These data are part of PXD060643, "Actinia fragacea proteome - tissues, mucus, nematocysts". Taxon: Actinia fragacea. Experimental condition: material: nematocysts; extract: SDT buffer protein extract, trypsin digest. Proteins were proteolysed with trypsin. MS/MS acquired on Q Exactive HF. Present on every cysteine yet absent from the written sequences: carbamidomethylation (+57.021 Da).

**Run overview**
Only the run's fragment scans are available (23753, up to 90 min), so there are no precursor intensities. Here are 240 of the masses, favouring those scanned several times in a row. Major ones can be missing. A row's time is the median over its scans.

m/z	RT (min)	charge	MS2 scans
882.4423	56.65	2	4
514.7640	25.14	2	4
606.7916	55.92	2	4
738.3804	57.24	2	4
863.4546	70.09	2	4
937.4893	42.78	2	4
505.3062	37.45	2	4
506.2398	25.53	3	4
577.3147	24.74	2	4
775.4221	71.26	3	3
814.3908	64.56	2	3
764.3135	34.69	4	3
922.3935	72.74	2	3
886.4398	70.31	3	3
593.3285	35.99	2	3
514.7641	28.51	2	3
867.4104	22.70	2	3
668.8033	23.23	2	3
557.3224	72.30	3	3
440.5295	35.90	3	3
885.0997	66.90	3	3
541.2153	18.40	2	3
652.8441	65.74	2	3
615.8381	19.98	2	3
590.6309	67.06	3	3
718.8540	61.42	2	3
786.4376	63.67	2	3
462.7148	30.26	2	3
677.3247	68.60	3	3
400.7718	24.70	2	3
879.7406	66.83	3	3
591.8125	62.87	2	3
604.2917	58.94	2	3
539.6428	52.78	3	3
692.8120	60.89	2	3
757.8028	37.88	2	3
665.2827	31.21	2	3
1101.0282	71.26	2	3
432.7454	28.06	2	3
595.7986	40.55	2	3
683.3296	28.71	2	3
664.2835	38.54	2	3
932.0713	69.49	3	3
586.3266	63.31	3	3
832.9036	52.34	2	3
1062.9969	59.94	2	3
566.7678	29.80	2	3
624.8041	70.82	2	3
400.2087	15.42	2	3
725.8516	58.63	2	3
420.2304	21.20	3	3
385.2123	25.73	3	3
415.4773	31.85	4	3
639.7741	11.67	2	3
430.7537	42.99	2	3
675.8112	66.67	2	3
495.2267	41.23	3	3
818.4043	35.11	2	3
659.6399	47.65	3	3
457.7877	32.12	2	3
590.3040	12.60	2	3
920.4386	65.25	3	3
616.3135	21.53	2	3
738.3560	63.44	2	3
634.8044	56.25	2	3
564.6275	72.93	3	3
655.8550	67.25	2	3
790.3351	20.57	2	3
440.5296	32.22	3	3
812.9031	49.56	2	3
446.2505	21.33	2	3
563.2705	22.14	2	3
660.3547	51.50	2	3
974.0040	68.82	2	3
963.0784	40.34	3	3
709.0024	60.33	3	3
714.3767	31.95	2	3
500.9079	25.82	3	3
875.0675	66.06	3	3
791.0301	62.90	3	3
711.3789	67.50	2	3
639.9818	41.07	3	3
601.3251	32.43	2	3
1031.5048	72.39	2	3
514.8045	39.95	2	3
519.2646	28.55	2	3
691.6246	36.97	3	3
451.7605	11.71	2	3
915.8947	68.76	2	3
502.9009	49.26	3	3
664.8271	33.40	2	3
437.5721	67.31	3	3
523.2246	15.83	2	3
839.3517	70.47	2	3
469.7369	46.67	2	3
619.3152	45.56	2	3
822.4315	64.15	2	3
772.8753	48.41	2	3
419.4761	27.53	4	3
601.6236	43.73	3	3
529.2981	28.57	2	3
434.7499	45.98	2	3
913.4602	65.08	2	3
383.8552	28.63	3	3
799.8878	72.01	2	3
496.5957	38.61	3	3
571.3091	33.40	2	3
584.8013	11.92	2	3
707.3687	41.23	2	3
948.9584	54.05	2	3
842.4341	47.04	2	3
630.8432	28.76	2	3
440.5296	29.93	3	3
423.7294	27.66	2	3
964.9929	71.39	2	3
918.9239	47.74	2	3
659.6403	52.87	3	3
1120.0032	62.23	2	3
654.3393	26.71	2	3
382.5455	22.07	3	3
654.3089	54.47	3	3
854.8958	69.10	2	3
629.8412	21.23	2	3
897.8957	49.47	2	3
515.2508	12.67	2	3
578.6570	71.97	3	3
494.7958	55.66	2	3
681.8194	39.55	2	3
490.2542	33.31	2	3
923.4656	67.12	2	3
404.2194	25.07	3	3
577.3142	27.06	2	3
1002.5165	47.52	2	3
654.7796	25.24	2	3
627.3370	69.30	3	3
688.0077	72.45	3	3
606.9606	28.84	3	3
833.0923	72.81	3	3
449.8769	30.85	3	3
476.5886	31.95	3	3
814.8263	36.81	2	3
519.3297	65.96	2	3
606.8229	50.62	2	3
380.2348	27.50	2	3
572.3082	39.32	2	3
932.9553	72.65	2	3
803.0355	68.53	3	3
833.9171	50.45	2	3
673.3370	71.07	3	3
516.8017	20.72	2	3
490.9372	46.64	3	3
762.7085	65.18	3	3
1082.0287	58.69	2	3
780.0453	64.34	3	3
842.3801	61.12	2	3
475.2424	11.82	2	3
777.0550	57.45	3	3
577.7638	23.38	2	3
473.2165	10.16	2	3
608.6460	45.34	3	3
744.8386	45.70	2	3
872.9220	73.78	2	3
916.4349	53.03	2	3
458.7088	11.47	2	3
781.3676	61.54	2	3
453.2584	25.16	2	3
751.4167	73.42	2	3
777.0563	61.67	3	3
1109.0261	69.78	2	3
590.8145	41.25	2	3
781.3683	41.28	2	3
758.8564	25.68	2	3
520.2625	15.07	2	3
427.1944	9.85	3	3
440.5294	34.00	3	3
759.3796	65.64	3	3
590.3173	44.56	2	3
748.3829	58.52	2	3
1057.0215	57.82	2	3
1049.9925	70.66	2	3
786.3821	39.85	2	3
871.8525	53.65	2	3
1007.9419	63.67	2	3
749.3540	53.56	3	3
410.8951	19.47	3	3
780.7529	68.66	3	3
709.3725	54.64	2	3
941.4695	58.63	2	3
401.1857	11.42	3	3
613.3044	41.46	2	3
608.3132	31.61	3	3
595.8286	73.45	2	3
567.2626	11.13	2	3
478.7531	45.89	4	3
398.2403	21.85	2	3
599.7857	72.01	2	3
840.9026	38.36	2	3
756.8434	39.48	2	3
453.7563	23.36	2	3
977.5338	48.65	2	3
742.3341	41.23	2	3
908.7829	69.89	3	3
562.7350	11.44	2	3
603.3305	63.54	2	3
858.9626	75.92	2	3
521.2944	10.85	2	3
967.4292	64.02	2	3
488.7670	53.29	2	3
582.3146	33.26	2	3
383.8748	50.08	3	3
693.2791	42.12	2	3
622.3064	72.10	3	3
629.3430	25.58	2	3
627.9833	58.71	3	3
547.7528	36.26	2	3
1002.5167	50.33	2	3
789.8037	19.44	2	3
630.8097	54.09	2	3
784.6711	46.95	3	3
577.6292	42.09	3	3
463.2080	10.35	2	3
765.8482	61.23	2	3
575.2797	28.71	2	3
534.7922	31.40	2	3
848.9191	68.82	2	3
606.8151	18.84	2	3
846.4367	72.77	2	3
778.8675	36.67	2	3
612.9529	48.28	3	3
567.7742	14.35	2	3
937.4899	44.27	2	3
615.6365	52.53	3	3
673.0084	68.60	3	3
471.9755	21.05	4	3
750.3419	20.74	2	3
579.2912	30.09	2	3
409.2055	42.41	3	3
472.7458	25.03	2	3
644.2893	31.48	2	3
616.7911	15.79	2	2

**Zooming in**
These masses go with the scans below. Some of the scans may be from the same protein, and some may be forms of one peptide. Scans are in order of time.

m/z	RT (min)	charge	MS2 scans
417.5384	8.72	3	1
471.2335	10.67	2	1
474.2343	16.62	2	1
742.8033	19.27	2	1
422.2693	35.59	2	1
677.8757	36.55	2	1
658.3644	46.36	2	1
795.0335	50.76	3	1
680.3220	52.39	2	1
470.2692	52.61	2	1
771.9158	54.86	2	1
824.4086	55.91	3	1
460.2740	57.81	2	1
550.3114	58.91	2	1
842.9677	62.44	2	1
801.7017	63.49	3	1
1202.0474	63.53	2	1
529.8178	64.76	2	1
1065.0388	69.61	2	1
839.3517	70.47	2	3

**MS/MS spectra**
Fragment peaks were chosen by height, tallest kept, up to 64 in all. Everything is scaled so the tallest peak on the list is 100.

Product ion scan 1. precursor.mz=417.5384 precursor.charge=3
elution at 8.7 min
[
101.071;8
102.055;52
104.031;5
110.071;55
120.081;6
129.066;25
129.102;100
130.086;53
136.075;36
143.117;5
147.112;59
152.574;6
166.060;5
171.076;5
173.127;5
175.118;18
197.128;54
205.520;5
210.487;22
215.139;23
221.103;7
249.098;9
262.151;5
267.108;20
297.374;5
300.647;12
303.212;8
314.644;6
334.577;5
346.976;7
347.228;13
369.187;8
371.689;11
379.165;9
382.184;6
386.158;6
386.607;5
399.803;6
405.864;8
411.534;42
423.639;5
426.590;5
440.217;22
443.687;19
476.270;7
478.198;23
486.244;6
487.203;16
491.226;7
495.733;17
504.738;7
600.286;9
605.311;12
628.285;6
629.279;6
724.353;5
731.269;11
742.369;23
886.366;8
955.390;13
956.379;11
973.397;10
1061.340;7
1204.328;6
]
First choice: EIEHHEESIK (confidence 0.99)
Protein: ATP synthase F1 subunit epsilon (LOC116298165, A0A6P8I3I4, Actinia tenebrosa)
Fragment assignments: 102.055 = a1, 110.071 = immonium H, 129.102 = y1-H2O, 130.086 = y1-NH3, 147.112 = y1, 215.139 = a2, 249.098 = int(EH-H2O), 267.108 = int(EH), 314.644 = b5-H2O++, 347.228 = y3, 371.689 = y6++, 379.165 = b6-H2O++, 411.534 = parent-H2O+++, 440.217 = y7++, 443.687 = b7-H2O++, 476.270 = y4, 487.203 = b8-H2O++, 491.226 = b4-H2O, 495.733 = y8-H2O++, 504.738 = y8++, 605.311 = y5, 628.285 = b5-H2O, 724.353 = y6-H2O, 742.369 = y6, 886.366 = b7-H2O, 973.397 = b8-H2O

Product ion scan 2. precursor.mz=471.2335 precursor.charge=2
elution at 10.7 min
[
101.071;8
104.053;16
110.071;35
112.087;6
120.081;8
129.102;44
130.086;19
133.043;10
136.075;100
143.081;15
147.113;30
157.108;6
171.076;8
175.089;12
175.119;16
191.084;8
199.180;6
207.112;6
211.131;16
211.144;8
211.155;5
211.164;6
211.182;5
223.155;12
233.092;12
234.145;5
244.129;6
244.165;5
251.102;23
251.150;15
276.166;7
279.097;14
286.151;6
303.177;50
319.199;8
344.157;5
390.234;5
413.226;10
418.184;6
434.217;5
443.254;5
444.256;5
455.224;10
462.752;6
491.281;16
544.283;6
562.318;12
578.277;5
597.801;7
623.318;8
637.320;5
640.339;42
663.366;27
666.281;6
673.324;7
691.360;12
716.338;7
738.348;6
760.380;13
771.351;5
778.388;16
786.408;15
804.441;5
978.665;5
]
First choice: YDTATAATK (confidence 0.99)
Protein: Double-stranded RNA-specific adenosine deaminase-like (LOC116286315, A0A6P8GWM2, Actinia tenebrosa)
Fragment assignments: 129.102 = y1-H2O, 130.086 = y1-NH3, 136.075 = immonium Y, 147.113 = y1, 244.129 = int(ATA), 251.102 = a2, 279.097 = b2, 319.199 = y3, 390.234 = y4, 491.281 = y5, 562.318 = y6, 663.366 = y7, 760.380 = y8-H2O, 778.388 = y8

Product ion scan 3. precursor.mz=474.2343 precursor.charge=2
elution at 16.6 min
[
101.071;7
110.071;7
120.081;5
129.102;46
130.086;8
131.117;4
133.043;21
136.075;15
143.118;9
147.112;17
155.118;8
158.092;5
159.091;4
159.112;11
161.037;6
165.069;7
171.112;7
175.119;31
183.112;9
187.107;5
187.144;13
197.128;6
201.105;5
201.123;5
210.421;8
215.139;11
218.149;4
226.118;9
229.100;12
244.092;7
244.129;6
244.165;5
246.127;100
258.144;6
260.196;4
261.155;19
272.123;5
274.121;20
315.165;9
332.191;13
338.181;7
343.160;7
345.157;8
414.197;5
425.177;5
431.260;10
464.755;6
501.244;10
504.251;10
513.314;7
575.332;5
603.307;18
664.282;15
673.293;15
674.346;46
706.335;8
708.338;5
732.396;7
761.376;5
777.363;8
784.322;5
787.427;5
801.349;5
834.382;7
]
First choice: CLAGDVANK (confidence 0.99)
Protein: Medium-chain specific acyl-CoA dehydrogenase, mitochondrial (LOC116293802, A0A6P8HX40, Actinia tenebrosa)
Fragment assignments: 129.102 = y1-H2O, 130.086 = y1-NH3, 133.043 = a1, 143.118 = int(VA-CO), 147.112 = y1, 171.112 = int(VA), 244.092 = int(AGD), 244.129 = y2-NH3, 246.127 = a2, 261.155 = y2, 272.123 = int(GDV), 274.121 = b2, 315.165 = y3-NH3, 332.191 = y3, 343.160 = int(AGDV), 345.157 = b3, 431.260 = y4, 603.307 = y6, 674.346 = y7, 784.322 = b8-NH3, 787.427 = y8, 801.349 = b8

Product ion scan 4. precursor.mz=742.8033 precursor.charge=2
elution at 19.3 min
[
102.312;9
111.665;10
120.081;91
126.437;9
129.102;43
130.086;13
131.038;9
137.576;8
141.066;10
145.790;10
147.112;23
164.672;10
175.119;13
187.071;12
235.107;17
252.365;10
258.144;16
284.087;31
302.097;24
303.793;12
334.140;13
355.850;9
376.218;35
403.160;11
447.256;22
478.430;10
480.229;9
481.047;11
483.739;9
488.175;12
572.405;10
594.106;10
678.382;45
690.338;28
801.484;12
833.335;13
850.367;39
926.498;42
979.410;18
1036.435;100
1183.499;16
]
First choice: none found

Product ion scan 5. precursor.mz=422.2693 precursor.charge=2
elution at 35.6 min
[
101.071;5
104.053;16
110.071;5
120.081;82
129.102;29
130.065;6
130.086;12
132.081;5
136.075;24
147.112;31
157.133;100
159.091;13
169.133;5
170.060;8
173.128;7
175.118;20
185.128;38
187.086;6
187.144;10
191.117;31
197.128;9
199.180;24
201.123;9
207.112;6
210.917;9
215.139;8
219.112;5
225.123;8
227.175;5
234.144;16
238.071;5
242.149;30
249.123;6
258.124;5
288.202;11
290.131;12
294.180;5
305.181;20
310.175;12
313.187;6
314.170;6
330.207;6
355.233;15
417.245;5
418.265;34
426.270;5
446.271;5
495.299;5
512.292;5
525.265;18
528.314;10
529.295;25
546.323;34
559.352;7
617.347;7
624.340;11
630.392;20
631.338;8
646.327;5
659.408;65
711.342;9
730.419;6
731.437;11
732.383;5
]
First choice: ALLQGLTK (confidence 0.70)
Protein: Telomere-associated protein RIF1-like (LOC116301143, A0A6P8IHB6, Actinia tenebrosa), if the peptide is right
Fragment assignments: 101.071 = immonium Q, 129.102 = y1-H2O, 130.086 = y1-NH3, 147.112 = y1, 157.133 = a2, 185.128 = b2, 201.123 = y4-NH3++, 330.207 = y6++, 355.233 = int(LLQ), 418.265 = y4, 426.270 = b4, 528.314 = y5-H2O, 529.295 = y5-NH3, 546.323 = y5, 659.408 = y6

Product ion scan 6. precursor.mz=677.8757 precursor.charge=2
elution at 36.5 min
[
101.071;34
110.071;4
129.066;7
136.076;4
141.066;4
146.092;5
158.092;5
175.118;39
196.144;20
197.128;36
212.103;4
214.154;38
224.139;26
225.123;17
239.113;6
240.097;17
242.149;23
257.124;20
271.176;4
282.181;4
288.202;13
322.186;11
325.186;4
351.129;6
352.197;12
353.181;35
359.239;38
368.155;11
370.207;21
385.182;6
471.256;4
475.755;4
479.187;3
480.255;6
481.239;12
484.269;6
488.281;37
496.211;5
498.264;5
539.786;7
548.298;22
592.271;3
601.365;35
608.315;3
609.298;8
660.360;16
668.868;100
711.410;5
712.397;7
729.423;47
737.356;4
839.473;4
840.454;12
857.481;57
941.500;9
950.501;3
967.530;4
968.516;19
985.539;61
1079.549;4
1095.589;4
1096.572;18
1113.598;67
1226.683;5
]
First choice: QLQQQQLEALR (confidence 0.99)
Protein: ATP synthase F1 subunit epsilon (LOC116298165, A0A6P8I3I4, Actinia tenebrosa)
Fragment assignments: 101.071 = a1, 158.092 = y1-NH3, 175.118 = y1, 214.154 = a2, 224.139 = b2-H2O, 225.123 = b2-NH3, 242.149 = b2, 257.124 = int(QQ), 271.176 = y2-NH3, 288.202 = y2, 352.197 = b3-H2O, 353.181 = b3-NH3, 359.239 = y3, 370.207 = b3, 385.182 = int(QQQ), 471.256 = y4-NH3, 480.255 = b4-H2O, 481.239 = b4-NH3, 484.269 = y8-H2O++, 488.281 = y4, 498.264 = b4, 548.298 = y9-H2O++, 601.365 = y5, 608.315 = b5-H2O, 609.298 = b5-NH3, 668.868 = parent-H2O++, 711.410 = y6-H2O, 712.397 = y6-NH3, 729.423 = y6, 737.356 = b6-NH3, 839.473 = y7-H2O, 840.454 = y7-NH3, 857.481 = y7, 967.530 = y8-H2O, 968.516 = y8-NH3, 985.539 = y8, 1095.589 = y9-H2O, 1096.572 = y9-NH3, 1113.598 = y9, 1226.683 = y10

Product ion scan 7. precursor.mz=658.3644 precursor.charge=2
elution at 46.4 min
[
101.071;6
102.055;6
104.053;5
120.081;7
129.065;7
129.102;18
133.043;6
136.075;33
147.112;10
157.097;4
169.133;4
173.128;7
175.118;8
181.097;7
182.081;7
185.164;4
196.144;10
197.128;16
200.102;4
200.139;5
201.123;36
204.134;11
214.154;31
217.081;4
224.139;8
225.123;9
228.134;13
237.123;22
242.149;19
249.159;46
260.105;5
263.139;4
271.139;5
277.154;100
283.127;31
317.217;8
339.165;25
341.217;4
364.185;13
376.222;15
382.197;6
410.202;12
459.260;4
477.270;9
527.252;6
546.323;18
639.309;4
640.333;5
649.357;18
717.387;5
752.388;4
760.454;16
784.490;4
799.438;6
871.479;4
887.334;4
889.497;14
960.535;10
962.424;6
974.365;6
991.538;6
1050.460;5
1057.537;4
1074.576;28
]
First choice: QINAETITQLGK (confidence 0.99)
Protein: RNA helicase aquarius-like (LOC116287995, A0A6P8H2E7, Actinia tenebrosa)
Fragment assignments: 101.071 = a1, 102.055 = immonium E, 129.102 = y1-H2O, 147.112 = y1, 204.134 = y2, 214.154 = a2, 224.139 = b2-H2O, 225.123 = b2-NH3, 242.149 = b2, 317.217 = y3, 339.165 = b3-NH3, 410.202 = b4-NH3, 546.323 = y5, 639.309 = b6-H2O, 649.357 = parent-H2O++, 752.388 = b7-H2O, 760.454 = y7, 871.479 = y8-H2O, 889.497 = y8, 960.535 = y9, 1074.576 = y10

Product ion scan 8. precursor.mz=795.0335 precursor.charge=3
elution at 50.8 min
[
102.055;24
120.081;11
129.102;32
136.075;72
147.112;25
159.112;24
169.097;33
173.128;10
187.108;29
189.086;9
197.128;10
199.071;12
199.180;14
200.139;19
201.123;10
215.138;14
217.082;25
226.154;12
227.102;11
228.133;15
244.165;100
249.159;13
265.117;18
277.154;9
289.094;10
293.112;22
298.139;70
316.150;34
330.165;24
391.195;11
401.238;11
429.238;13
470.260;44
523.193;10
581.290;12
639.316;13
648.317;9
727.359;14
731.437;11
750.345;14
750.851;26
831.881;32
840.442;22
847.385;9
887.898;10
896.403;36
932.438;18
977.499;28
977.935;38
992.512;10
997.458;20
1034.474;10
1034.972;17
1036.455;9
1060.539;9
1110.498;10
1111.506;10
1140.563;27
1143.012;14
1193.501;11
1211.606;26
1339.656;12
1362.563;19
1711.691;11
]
First choice: VSELYEYCQAYHLEQPEPK (confidence 0.99)
Protein: Double-stranded RNA-specific adenosine deaminase-like (LOC116286315, A0A6P8GWM2, Actinia tenebrosa)
Fragment assignments: 102.055 = immonium E, 129.102 = y1-H2O, 136.075 = immonium Y, 147.112 = y1, 159.112 = a2, 169.097 = b2-H2O, 187.108 = b2, 189.086 = int(SE-CO), 199.071 = int(SE-H2O), 217.082 = int(SE), 226.154 = y2-H2O, 227.102 = int(PE), 244.165 = y2, 249.159 = int(LY-CO), 265.117 = int(YE-CO), 277.154 = int(LY), 289.094 = int(CQ), 293.112 = int(YE), 298.139 = b3-H2O, 316.150 = b3, 330.165 = int(SEL), 401.238 = a4, 429.238 = b4, 470.260 = y4, 523.193 = int(YCQA), 581.290 = y5-NH3, 727.359 = y6, 750.345 = y12++, 831.881 = y13++, 840.442 = y7, 887.898 = y14-NH3++, 896.403 = y14++, 977.499 = y8, 977.935 = y15++, 1034.474 = y16++, 1034.972 = y16++ 13C, 1140.563 = y9, 1211.606 = y10, 1339.656 = y11

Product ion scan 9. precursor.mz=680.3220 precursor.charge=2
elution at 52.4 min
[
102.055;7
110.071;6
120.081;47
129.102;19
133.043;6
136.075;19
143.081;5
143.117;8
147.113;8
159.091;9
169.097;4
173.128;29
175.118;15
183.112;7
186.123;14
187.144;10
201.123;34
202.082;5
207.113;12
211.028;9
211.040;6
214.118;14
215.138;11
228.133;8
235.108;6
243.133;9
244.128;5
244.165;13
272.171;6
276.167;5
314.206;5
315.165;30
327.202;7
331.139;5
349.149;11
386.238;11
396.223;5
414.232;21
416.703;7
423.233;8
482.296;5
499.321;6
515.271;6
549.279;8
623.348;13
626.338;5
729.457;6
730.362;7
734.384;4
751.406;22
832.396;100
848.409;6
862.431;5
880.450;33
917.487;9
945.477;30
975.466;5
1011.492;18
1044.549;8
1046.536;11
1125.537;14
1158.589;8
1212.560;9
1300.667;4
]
First choice: FSNMEQSLFTR (confidence 0.99)
Protein: RNA helicase aquarius-like (LOC116287995, A0A6P8H2E7, Actinia tenebrosa)
Fragment assignments: 102.055 = immonium E, 120.081 = immonium F, 175.118 = y1, 207.113 = a2, 235.108 = b2, 276.167 = y2, 331.139 = b3-H2O, 349.149 = b3, 423.233 = y3, 623.348 = y5, 734.384 = y6-NH3, 751.406 = y6, 862.431 = y7-H2O, 880.450 = y7, 1011.492 = y8, 1125.537 = y9, 1212.560 = y10
Likely also present: SLNVLPADCLTR (2+, m/z 679.86): 201.123 = b2, 315.165 = b3, 414.232 = b4, 549.279 = y4, 832.396 = y7, 945.477 = y8, 1044.549 = y9, 1158.589 = y10

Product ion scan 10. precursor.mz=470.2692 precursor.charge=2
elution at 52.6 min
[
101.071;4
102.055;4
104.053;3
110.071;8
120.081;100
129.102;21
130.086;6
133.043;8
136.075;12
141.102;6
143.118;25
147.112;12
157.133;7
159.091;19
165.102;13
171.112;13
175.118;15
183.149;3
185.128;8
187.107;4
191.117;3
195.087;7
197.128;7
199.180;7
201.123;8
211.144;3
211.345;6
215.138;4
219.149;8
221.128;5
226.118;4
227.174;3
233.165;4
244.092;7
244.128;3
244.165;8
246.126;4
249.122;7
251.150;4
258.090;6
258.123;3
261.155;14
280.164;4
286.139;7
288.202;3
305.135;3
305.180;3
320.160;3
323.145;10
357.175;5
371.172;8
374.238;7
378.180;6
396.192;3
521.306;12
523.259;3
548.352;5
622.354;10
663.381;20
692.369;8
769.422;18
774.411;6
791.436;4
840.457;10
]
First choice: VAFTFLNK (confidence 0.99)
Protein: Synaptobrevin homolog YKT6-like (LOC116307373, A0A6P8J6D8, Actinia tenebrosa)
Fragment assignments: 120.081 = immonium F, 129.102 = y1-H2O, 130.086 = y1-NH3, 143.118 = a2, 147.112 = y1, 171.112 = b2, 244.128 = y2-NH3, 261.155 = y2, 320.160 = int(AFT), 374.238 = y3, 378.180 = int(FTF-H2O), 396.192 = int(FTF), 521.306 = y4, 622.354 = y5, 769.422 = y6, 840.457 = y7

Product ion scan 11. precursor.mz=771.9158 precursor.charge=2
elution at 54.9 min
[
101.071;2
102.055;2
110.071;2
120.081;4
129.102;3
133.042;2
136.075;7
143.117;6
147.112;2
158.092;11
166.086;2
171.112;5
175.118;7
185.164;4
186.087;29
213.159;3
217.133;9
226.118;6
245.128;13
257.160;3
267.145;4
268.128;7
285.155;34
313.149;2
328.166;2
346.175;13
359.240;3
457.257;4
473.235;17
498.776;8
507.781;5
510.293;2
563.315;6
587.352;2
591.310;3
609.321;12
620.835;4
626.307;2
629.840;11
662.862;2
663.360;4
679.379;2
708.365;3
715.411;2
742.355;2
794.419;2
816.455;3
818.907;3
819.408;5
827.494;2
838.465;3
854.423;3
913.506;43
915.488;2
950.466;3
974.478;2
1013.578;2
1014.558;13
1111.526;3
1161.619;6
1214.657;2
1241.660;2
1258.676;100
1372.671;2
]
First choice: NAVPFTPTQVEAIR (confidence 0.99)
Protein: RNA helicase aquarius-like (LOC116287995, A0A6P8H2E7, Actinia tenebrosa)
Fragment assignments: 101.071 = immonium Q, 102.055 = immonium E, 120.081 = immonium F, 143.117 = int(AV-CO), 158.092 = a2, 171.112 = int(AV), 175.118 = y1, 186.087 = b2, 217.133 = int(PF-CO), 245.128 = int(PF), 257.160 = a3, 267.145 = b3-H2O, 268.128 = b3-NH3, 285.155 = b3, 328.166 = int(PFT-H2O), 346.175 = int(PFT), 359.240 = y3, 457.257 = y8++, 498.776 = y9-H2O++, 507.781 = y9++, 587.352 = y5, 620.835 = y11-H2O++, 629.840 = y11++, 679.379 = y12++, 715.411 = y6, 816.455 = y7, 913.506 = y8, 1014.558 = y9, 1161.619 = y10, 1258.676 = y11

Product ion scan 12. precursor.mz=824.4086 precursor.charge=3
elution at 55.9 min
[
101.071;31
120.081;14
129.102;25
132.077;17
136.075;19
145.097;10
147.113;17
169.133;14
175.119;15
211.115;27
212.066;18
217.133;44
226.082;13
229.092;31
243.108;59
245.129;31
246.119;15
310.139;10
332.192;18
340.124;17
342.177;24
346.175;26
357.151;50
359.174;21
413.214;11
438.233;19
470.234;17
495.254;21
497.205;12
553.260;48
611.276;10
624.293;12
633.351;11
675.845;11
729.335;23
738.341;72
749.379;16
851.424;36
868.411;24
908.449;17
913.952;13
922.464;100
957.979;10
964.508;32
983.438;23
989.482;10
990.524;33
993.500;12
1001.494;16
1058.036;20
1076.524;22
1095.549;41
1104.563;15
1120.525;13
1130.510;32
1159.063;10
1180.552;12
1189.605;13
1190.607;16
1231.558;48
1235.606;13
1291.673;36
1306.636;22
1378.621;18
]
First choice: NNQLSAPPDKDPVMLINEYGQK (confidence 0.90)
Protein: Double-stranded RNA-specific adenosine deaminase-like (LOC116286315, A0A6P8GWM2, Actinia tenebrosa)
Fragment assignments: 101.071 = immonium Q, 129.102 = y1-H2O, 136.075 = immonium Y, 147.113 = y1, 212.066 = b2-NH3, 229.092 = b2, 243.108 = int(NQ), 245.129 = int(ML), 310.139 = int(PPD), 332.192 = y3, 340.124 = b3-NH3, 357.151 = b3, 438.233 = int(PPDK), 470.234 = b4, 495.254 = y4, 553.260 = int(PPDKD), 611.276 = b6-NH3, 624.293 = y5, 738.341 = y6, 851.424 = y7, 913.952 = y16-NH3++, 922.464 = y16++, 957.979 = y17++, 964.508 = y8, 1001.494 = y18++, 1058.036 = y19++, 1095.549 = y9, 1180.552 = b11, 1291.673 = y11

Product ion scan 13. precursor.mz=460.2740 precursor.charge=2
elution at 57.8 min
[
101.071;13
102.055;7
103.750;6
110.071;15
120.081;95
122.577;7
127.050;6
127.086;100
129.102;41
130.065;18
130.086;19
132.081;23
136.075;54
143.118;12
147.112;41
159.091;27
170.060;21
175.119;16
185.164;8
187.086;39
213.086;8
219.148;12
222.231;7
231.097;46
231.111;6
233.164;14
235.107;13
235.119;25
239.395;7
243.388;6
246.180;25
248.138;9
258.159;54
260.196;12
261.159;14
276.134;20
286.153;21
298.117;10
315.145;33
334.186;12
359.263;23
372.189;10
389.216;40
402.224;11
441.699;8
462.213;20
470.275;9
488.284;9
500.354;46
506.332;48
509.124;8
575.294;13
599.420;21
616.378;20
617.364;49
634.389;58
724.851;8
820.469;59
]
First choice: VWQFLVK (confidence 0.99)
Protein: Glycine--tRNA ligase (LOC116287542, A0A6P8H396, Actinia tenebrosa)
Fragment assignments: 101.071 = immonium Q, 120.081 = immonium F, 129.102 = y1-H2O, 130.086 = y1-NH3, 147.112 = y1, 159.091 = immonium W, 246.180 = y2, 258.159 = a2, 286.153 = b2, 359.263 = y3, 389.216 = int(QFL), 402.224 = y6-NH3++, 462.213 = int(WQF), 488.284 = int(QFLV), 506.332 = y4, 575.294 = int(WQFL), 617.364 = y5-NH3, 634.389 = y5, 820.469 = y6

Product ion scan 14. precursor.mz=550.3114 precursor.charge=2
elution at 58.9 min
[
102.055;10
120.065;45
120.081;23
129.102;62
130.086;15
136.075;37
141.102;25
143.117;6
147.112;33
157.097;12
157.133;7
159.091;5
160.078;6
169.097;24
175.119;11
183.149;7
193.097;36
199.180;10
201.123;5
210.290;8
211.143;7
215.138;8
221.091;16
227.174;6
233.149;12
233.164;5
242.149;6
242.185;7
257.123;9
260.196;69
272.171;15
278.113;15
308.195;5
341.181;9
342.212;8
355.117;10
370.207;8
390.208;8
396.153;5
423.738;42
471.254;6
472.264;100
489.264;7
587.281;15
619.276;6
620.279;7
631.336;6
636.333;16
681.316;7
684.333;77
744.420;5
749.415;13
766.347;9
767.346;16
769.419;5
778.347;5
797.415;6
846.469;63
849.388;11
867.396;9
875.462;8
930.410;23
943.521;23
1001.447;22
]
First choice: GVPPLFNDLK (confidence 0.99)
Protein: N-alpha-acetyltransferase 15, NatA auxiliary subunit-like (LOC116303571, A0A6P8IRX7, Actinia tenebrosa)
Fragment assignments: 120.081 = immonium F, 129.102 = a2, 130.086 = y1-NH3, 147.112 = y1, 157.097 = b2, 183.149 = int(PL-CO), 211.143 = int(PL), 242.185 = y2-H2O, 260.196 = y2, 308.195 = int(PPL), 423.738 = y7++, 471.254 = y4-H2O, 472.264 = y8++, 489.264 = y4, 587.281 = int(PLFND), 636.333 = y5, 684.333 = int(PPLFND), 749.415 = y6, 846.469 = y7, 943.521 = y8

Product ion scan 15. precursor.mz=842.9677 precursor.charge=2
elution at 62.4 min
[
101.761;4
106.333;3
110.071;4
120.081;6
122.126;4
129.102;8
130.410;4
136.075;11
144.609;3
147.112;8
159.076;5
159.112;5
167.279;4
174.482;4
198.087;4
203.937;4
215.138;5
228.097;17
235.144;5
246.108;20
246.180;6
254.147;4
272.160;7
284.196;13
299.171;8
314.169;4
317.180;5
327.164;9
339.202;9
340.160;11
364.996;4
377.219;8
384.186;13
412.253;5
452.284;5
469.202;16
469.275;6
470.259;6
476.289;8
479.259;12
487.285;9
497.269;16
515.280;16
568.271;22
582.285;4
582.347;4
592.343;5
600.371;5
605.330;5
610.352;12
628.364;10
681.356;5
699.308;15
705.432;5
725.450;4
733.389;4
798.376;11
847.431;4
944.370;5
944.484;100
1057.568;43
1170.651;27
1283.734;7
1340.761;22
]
First choice: TGSVGLLLPNQEVMVK (confidence 0.99)
Protein: Luciferin 4-monooxygenase (LOC116299334, A0A6P8I5J6, Actinia tenebrosa)
Fragment assignments: 129.102 = y1-H2O, 147.112 = y1, 159.076 = b2, 228.097 = b3-H2O, 246.108 = b3, 246.180 = y2, 284.196 = int(GLL), 327.164 = b4-H2O, 340.160 = int(PNQ), 377.219 = y3, 384.186 = b5-H2O, 469.202 = int(PNQE), 476.289 = y4, 487.285 = a6, 497.269 = b6-H2O, 515.280 = b6, 568.271 = int(PNQEV), 600.371 = a7, 605.330 = y5, 610.352 = b7-H2O, 628.364 = b7, 699.308 = int(PNQEVM), 733.389 = y6, 847.431 = y7, 944.484 = y8, 1057.568 = y9, 1170.651 = y10, 1283.734 = y11, 1340.761 = y12

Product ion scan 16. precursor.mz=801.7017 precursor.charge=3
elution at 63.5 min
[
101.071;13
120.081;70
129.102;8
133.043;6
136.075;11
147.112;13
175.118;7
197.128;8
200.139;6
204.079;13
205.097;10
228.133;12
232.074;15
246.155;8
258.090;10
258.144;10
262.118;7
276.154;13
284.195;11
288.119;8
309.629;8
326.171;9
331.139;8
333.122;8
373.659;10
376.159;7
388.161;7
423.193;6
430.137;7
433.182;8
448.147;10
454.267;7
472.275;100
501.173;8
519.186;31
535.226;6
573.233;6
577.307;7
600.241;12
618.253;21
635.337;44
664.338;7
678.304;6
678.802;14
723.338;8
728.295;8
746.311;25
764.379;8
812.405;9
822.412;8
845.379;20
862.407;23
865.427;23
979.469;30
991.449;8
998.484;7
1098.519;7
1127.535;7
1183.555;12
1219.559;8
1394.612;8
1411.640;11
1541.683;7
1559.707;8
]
First choice: CATDAVQVFGGNGFNTEYPVEK (confidence 0.99)
Protein: Medium-chain specific acyl-CoA dehydrogenase, mitochondrial (LOC116293802, A0A6P8HX40, Actinia tenebrosa)
Fragment assignments: 101.071 = immonium Q, 120.081 = immonium F, 129.102 = y1-H2O, 133.043 = a1, 136.075 = immonium Y, 147.112 = y1, 197.128 = int(PV), 200.139 = int(VQ-CO), 204.079 = a2, 205.097 = int(FG), 228.133 = int(VQ), 232.074 = b2, 258.144 = y2-H2O, 262.118 = int(FN), 276.154 = y2, 288.119 = int(ATD), 326.171 = int(PVE), 333.122 = b3, 376.159 = int(FGGN), 430.137 = b4-H2O, 433.182 = int(NGFN), 448.147 = b4, 454.267 = y4-H2O, 472.275 = y4, 501.173 = b5-H2O, 519.186 = b5, 600.241 = b6-H2O, 618.253 = b6, 635.337 = y5, 728.295 = b7-H2O, 746.311 = b7, 764.379 = y6, 845.379 = b8, 865.427 = y7, 979.469 = y8, 1183.555 = y10, 1394.612 = y13-NH3, 1411.640 = y13, 1541.683 = y14-NH3

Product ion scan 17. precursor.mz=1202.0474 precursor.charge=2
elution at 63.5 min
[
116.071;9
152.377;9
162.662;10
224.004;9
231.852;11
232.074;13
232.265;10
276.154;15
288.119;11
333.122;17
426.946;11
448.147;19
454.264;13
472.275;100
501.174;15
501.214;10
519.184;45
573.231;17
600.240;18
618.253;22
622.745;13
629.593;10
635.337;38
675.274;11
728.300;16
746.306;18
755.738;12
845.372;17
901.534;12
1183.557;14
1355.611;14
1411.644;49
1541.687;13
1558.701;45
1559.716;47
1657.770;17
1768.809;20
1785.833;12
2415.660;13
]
Same neutral mass as scan 16, at another charge and at about the same time. The peaks in common include that scan's b6, b7, b8, y2, y4, y5, y10 and y13.
First choice: CATDAVQVFGGNGFNTEYPVEK (confidence 0.99)
Protein: Medium-chain specific acyl-CoA dehydrogenase, mitochondrial (LOC116293802, A0A6P8HX40, Actinia tenebrosa)
Fragment assignments: 232.074 = b2, 276.154 = y2, 288.119 = int(ATD), 333.122 = b3, 448.147 = b4, 454.264 = y4-H2O, 472.275 = y4, 501.174 = b5-H2O, 519.184 = b5, 600.240 = b6-H2O, 618.253 = b6, 635.337 = y5, 728.300 = b7-H2O, 746.306 = b7, 845.372 = b8, 1183.557 = y10, 1411.644 = y13, 1541.687 = y14-NH3, 1558.701 = y14, 1559.716 = y14 13C, 1657.770 = y15, 1768.809 = y16-NH3, 1785.833 = y16

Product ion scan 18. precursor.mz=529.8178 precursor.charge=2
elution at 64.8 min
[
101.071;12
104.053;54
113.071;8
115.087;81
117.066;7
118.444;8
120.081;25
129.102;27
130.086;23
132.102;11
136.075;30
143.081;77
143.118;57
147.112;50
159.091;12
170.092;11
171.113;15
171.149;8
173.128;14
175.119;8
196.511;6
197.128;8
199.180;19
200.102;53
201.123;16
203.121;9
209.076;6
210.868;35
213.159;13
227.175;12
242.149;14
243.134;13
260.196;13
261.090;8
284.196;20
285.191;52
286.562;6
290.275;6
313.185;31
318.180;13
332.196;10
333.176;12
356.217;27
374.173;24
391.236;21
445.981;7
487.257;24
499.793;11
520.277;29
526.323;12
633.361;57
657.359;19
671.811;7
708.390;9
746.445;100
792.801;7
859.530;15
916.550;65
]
First choice: AAGIILEMIK (confidence 0.99)
Protein: RuvB-like helicase (LOC116286919, A0A6P8H128, Actinia tenebrosa)
Fragment assignments: 104.053 = immonium M, 115.087 = a2, 129.102 = y1-H2O, 130.086 = y1-NH3, 143.081 = b2, 143.118 = int(GI-CO), 147.112 = y1, 171.113 = int(GI), 199.180 = int(II-CO), 200.102 = b3, 227.175 = int(II), 242.149 = int(AGI), 243.134 = int(LE), 260.196 = y2, 261.090 = int(EM), 284.196 = int(GII), 285.191 = a4, 313.185 = b4, 356.217 = int(ILE), 374.173 = int(LEM), 391.236 = y3, 487.257 = int(ILEM), 520.277 = y4, 633.361 = y5, 746.445 = y6, 859.530 = y7, 916.550 = y8

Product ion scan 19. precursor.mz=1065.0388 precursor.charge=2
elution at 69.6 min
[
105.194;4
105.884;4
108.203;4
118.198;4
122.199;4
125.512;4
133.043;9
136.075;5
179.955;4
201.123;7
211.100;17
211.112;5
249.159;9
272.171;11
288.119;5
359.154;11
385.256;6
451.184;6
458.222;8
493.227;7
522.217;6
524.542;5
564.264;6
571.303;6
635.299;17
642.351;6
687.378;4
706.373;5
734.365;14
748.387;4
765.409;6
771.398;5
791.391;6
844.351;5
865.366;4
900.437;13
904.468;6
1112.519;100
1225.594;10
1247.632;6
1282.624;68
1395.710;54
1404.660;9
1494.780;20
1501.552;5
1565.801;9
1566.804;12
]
First choice: YITDAAVIGIPDEEAGELPR (confidence 0.99)
Protein: Luciferin 4-monooxygenase (LOC116299334, A0A6P8I5J6, Actinia tenebrosa)
Fragment assignments: 136.075 = immonium Y, 249.159 = a2, 272.171 = y2, 288.119 = int(TDA), 359.154 = int(TDAA), 385.256 = y3, 493.227 = b4, 564.264 = b5, 635.299 = b6, 642.351 = y6, 706.373 = a7, 734.365 = b7, 771.398 = y7, 900.437 = y8, 904.468 = b9, 1112.519 = y10, 1225.594 = y11, 1282.624 = y12, 1395.710 = y13, 1494.780 = y14, 1565.801 = y15, 1566.804 = y15 13C

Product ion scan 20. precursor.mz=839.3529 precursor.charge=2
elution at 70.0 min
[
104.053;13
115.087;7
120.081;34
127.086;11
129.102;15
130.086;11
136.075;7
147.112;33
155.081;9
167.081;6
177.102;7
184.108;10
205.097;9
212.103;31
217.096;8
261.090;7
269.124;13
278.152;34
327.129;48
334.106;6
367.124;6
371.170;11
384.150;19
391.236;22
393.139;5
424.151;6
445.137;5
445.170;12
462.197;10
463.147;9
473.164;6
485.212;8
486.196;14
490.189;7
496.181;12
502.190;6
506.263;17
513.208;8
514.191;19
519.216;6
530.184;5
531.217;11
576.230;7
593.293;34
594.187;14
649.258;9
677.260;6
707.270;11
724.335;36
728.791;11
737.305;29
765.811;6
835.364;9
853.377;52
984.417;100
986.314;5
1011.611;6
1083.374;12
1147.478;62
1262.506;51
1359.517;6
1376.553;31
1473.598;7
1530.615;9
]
First choice: unidentified

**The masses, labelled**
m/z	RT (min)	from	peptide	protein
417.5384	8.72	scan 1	EIEHHEESIK	ATP synthase F1 subunit epsilon (A0A6P8I3I4)
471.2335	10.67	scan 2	YDTATAATK	Double-stranded RNA-specific adenosine deaminase-like (A0A6P8GWM2)
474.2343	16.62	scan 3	CLAGDVANK	Medium-chain specific acyl-CoA dehydrogenase, mitochondrial (A0A6P8HX40)
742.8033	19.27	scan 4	no label	-
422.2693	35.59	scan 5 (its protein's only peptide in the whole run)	ALLQGLTK (uncertain)	Telomere-associated protein RIF1-like (A0A6P8IHB6), if the peptide is right (rests on one peptide)
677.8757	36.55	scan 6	QLQQQQLEALR	ATP synthase F1 subunit epsilon (A0A6P8I3I4)
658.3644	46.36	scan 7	QINAETITQLGK	RNA helicase aquarius-like (A0A6P8H2E7)
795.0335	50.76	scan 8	VSELYEYCQAYHLEQPEPK	Double-stranded RNA-specific adenosine deaminase-like (A0A6P8GWM2)
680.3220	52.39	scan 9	FSNMEQSLFTR	RNA helicase aquarius-like (A0A6P8H2E7)
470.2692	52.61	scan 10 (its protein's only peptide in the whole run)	VAFTFLNK	Synaptobrevin homolog YKT6-like (A0A6P8J6D8) (rests on one peptide)
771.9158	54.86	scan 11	NAVPFTPTQVEAIR	RNA helicase aquarius-like (A0A6P8H2E7)
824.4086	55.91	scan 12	NNQLSAPPDKDPVMLINEYGQK	Double-stranded RNA-specific adenosine deaminase-like (A0A6P8GWM2)
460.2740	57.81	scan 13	VWQFLVK	Glycine--tRNA ligase (A0A6P8H396)
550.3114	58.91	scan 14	GVPPLFNDLK	N-alpha-acetyltransferase 15, NatA auxiliary subunit-like (A0A6P8IRX7)
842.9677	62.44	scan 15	TGSVGLLLPNQEVMVK	Luciferin 4-monooxygenase (A0A6P8I5J6)
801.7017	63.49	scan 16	CATDAVQVFGGNGFNTEYPVEK	Medium-chain specific acyl-CoA dehydrogenase, mitochondrial (A0A6P8HX40)
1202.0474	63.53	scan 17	CATDAVQVFGGNGFNTEYPVEK	Medium-chain specific acyl-CoA dehydrogenase, mitochondrial (A0A6P8HX40)
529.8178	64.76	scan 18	AAGIILEMIK	RuvB-like helicase (A0A6P8H128)
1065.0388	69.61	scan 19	YITDAAVIGIPDEEAGELPR	Luciferin 4-monooxygenase (A0A6P8I5J6)
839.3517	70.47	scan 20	no label	-

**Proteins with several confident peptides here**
- Scans 1 and 6: 2 peptides of ATP synthase F1 subunit epsilon (LOC116298165, A0A6P8I3I4, Actinia tenebrosa). These scans cover residues 71-81 and 94-103 of its 129 residues.
- Scans 2, 8 and 12: 3 peptides of Double-stranded RNA-specific adenosine deaminase-like (LOC116286315, A0A6P8GWM2, Actinia tenebrosa). These scans cover residues 52-60, 123-144 and 423-441 of its 896 residues.
- Scans 3, 16 and 17: 2 peptides of Medium-chain specific acyl-CoA dehydrogenase, mitochondrial (LOC116293802, A0A6P8HX40, Actinia tenebrosa). These scans cover residues 368-398 of its 433 residues.
- Scans 7, 9 and 11: 3 peptides of RNA helicase aquarius-like (LOC116287995, A0A6P8H2E7, Actinia tenebrosa). These scans cover residues 14-25, 790-803 and 1101-1111 of its 1183 residues.
- Scans 15 and 19: 2 peptides of Luciferin 4-monooxygenase (LOC116299334, A0A6P8I5J6, Actinia tenebrosa). These scans cover residues 499-518 and 949-964 of its 1128 residues.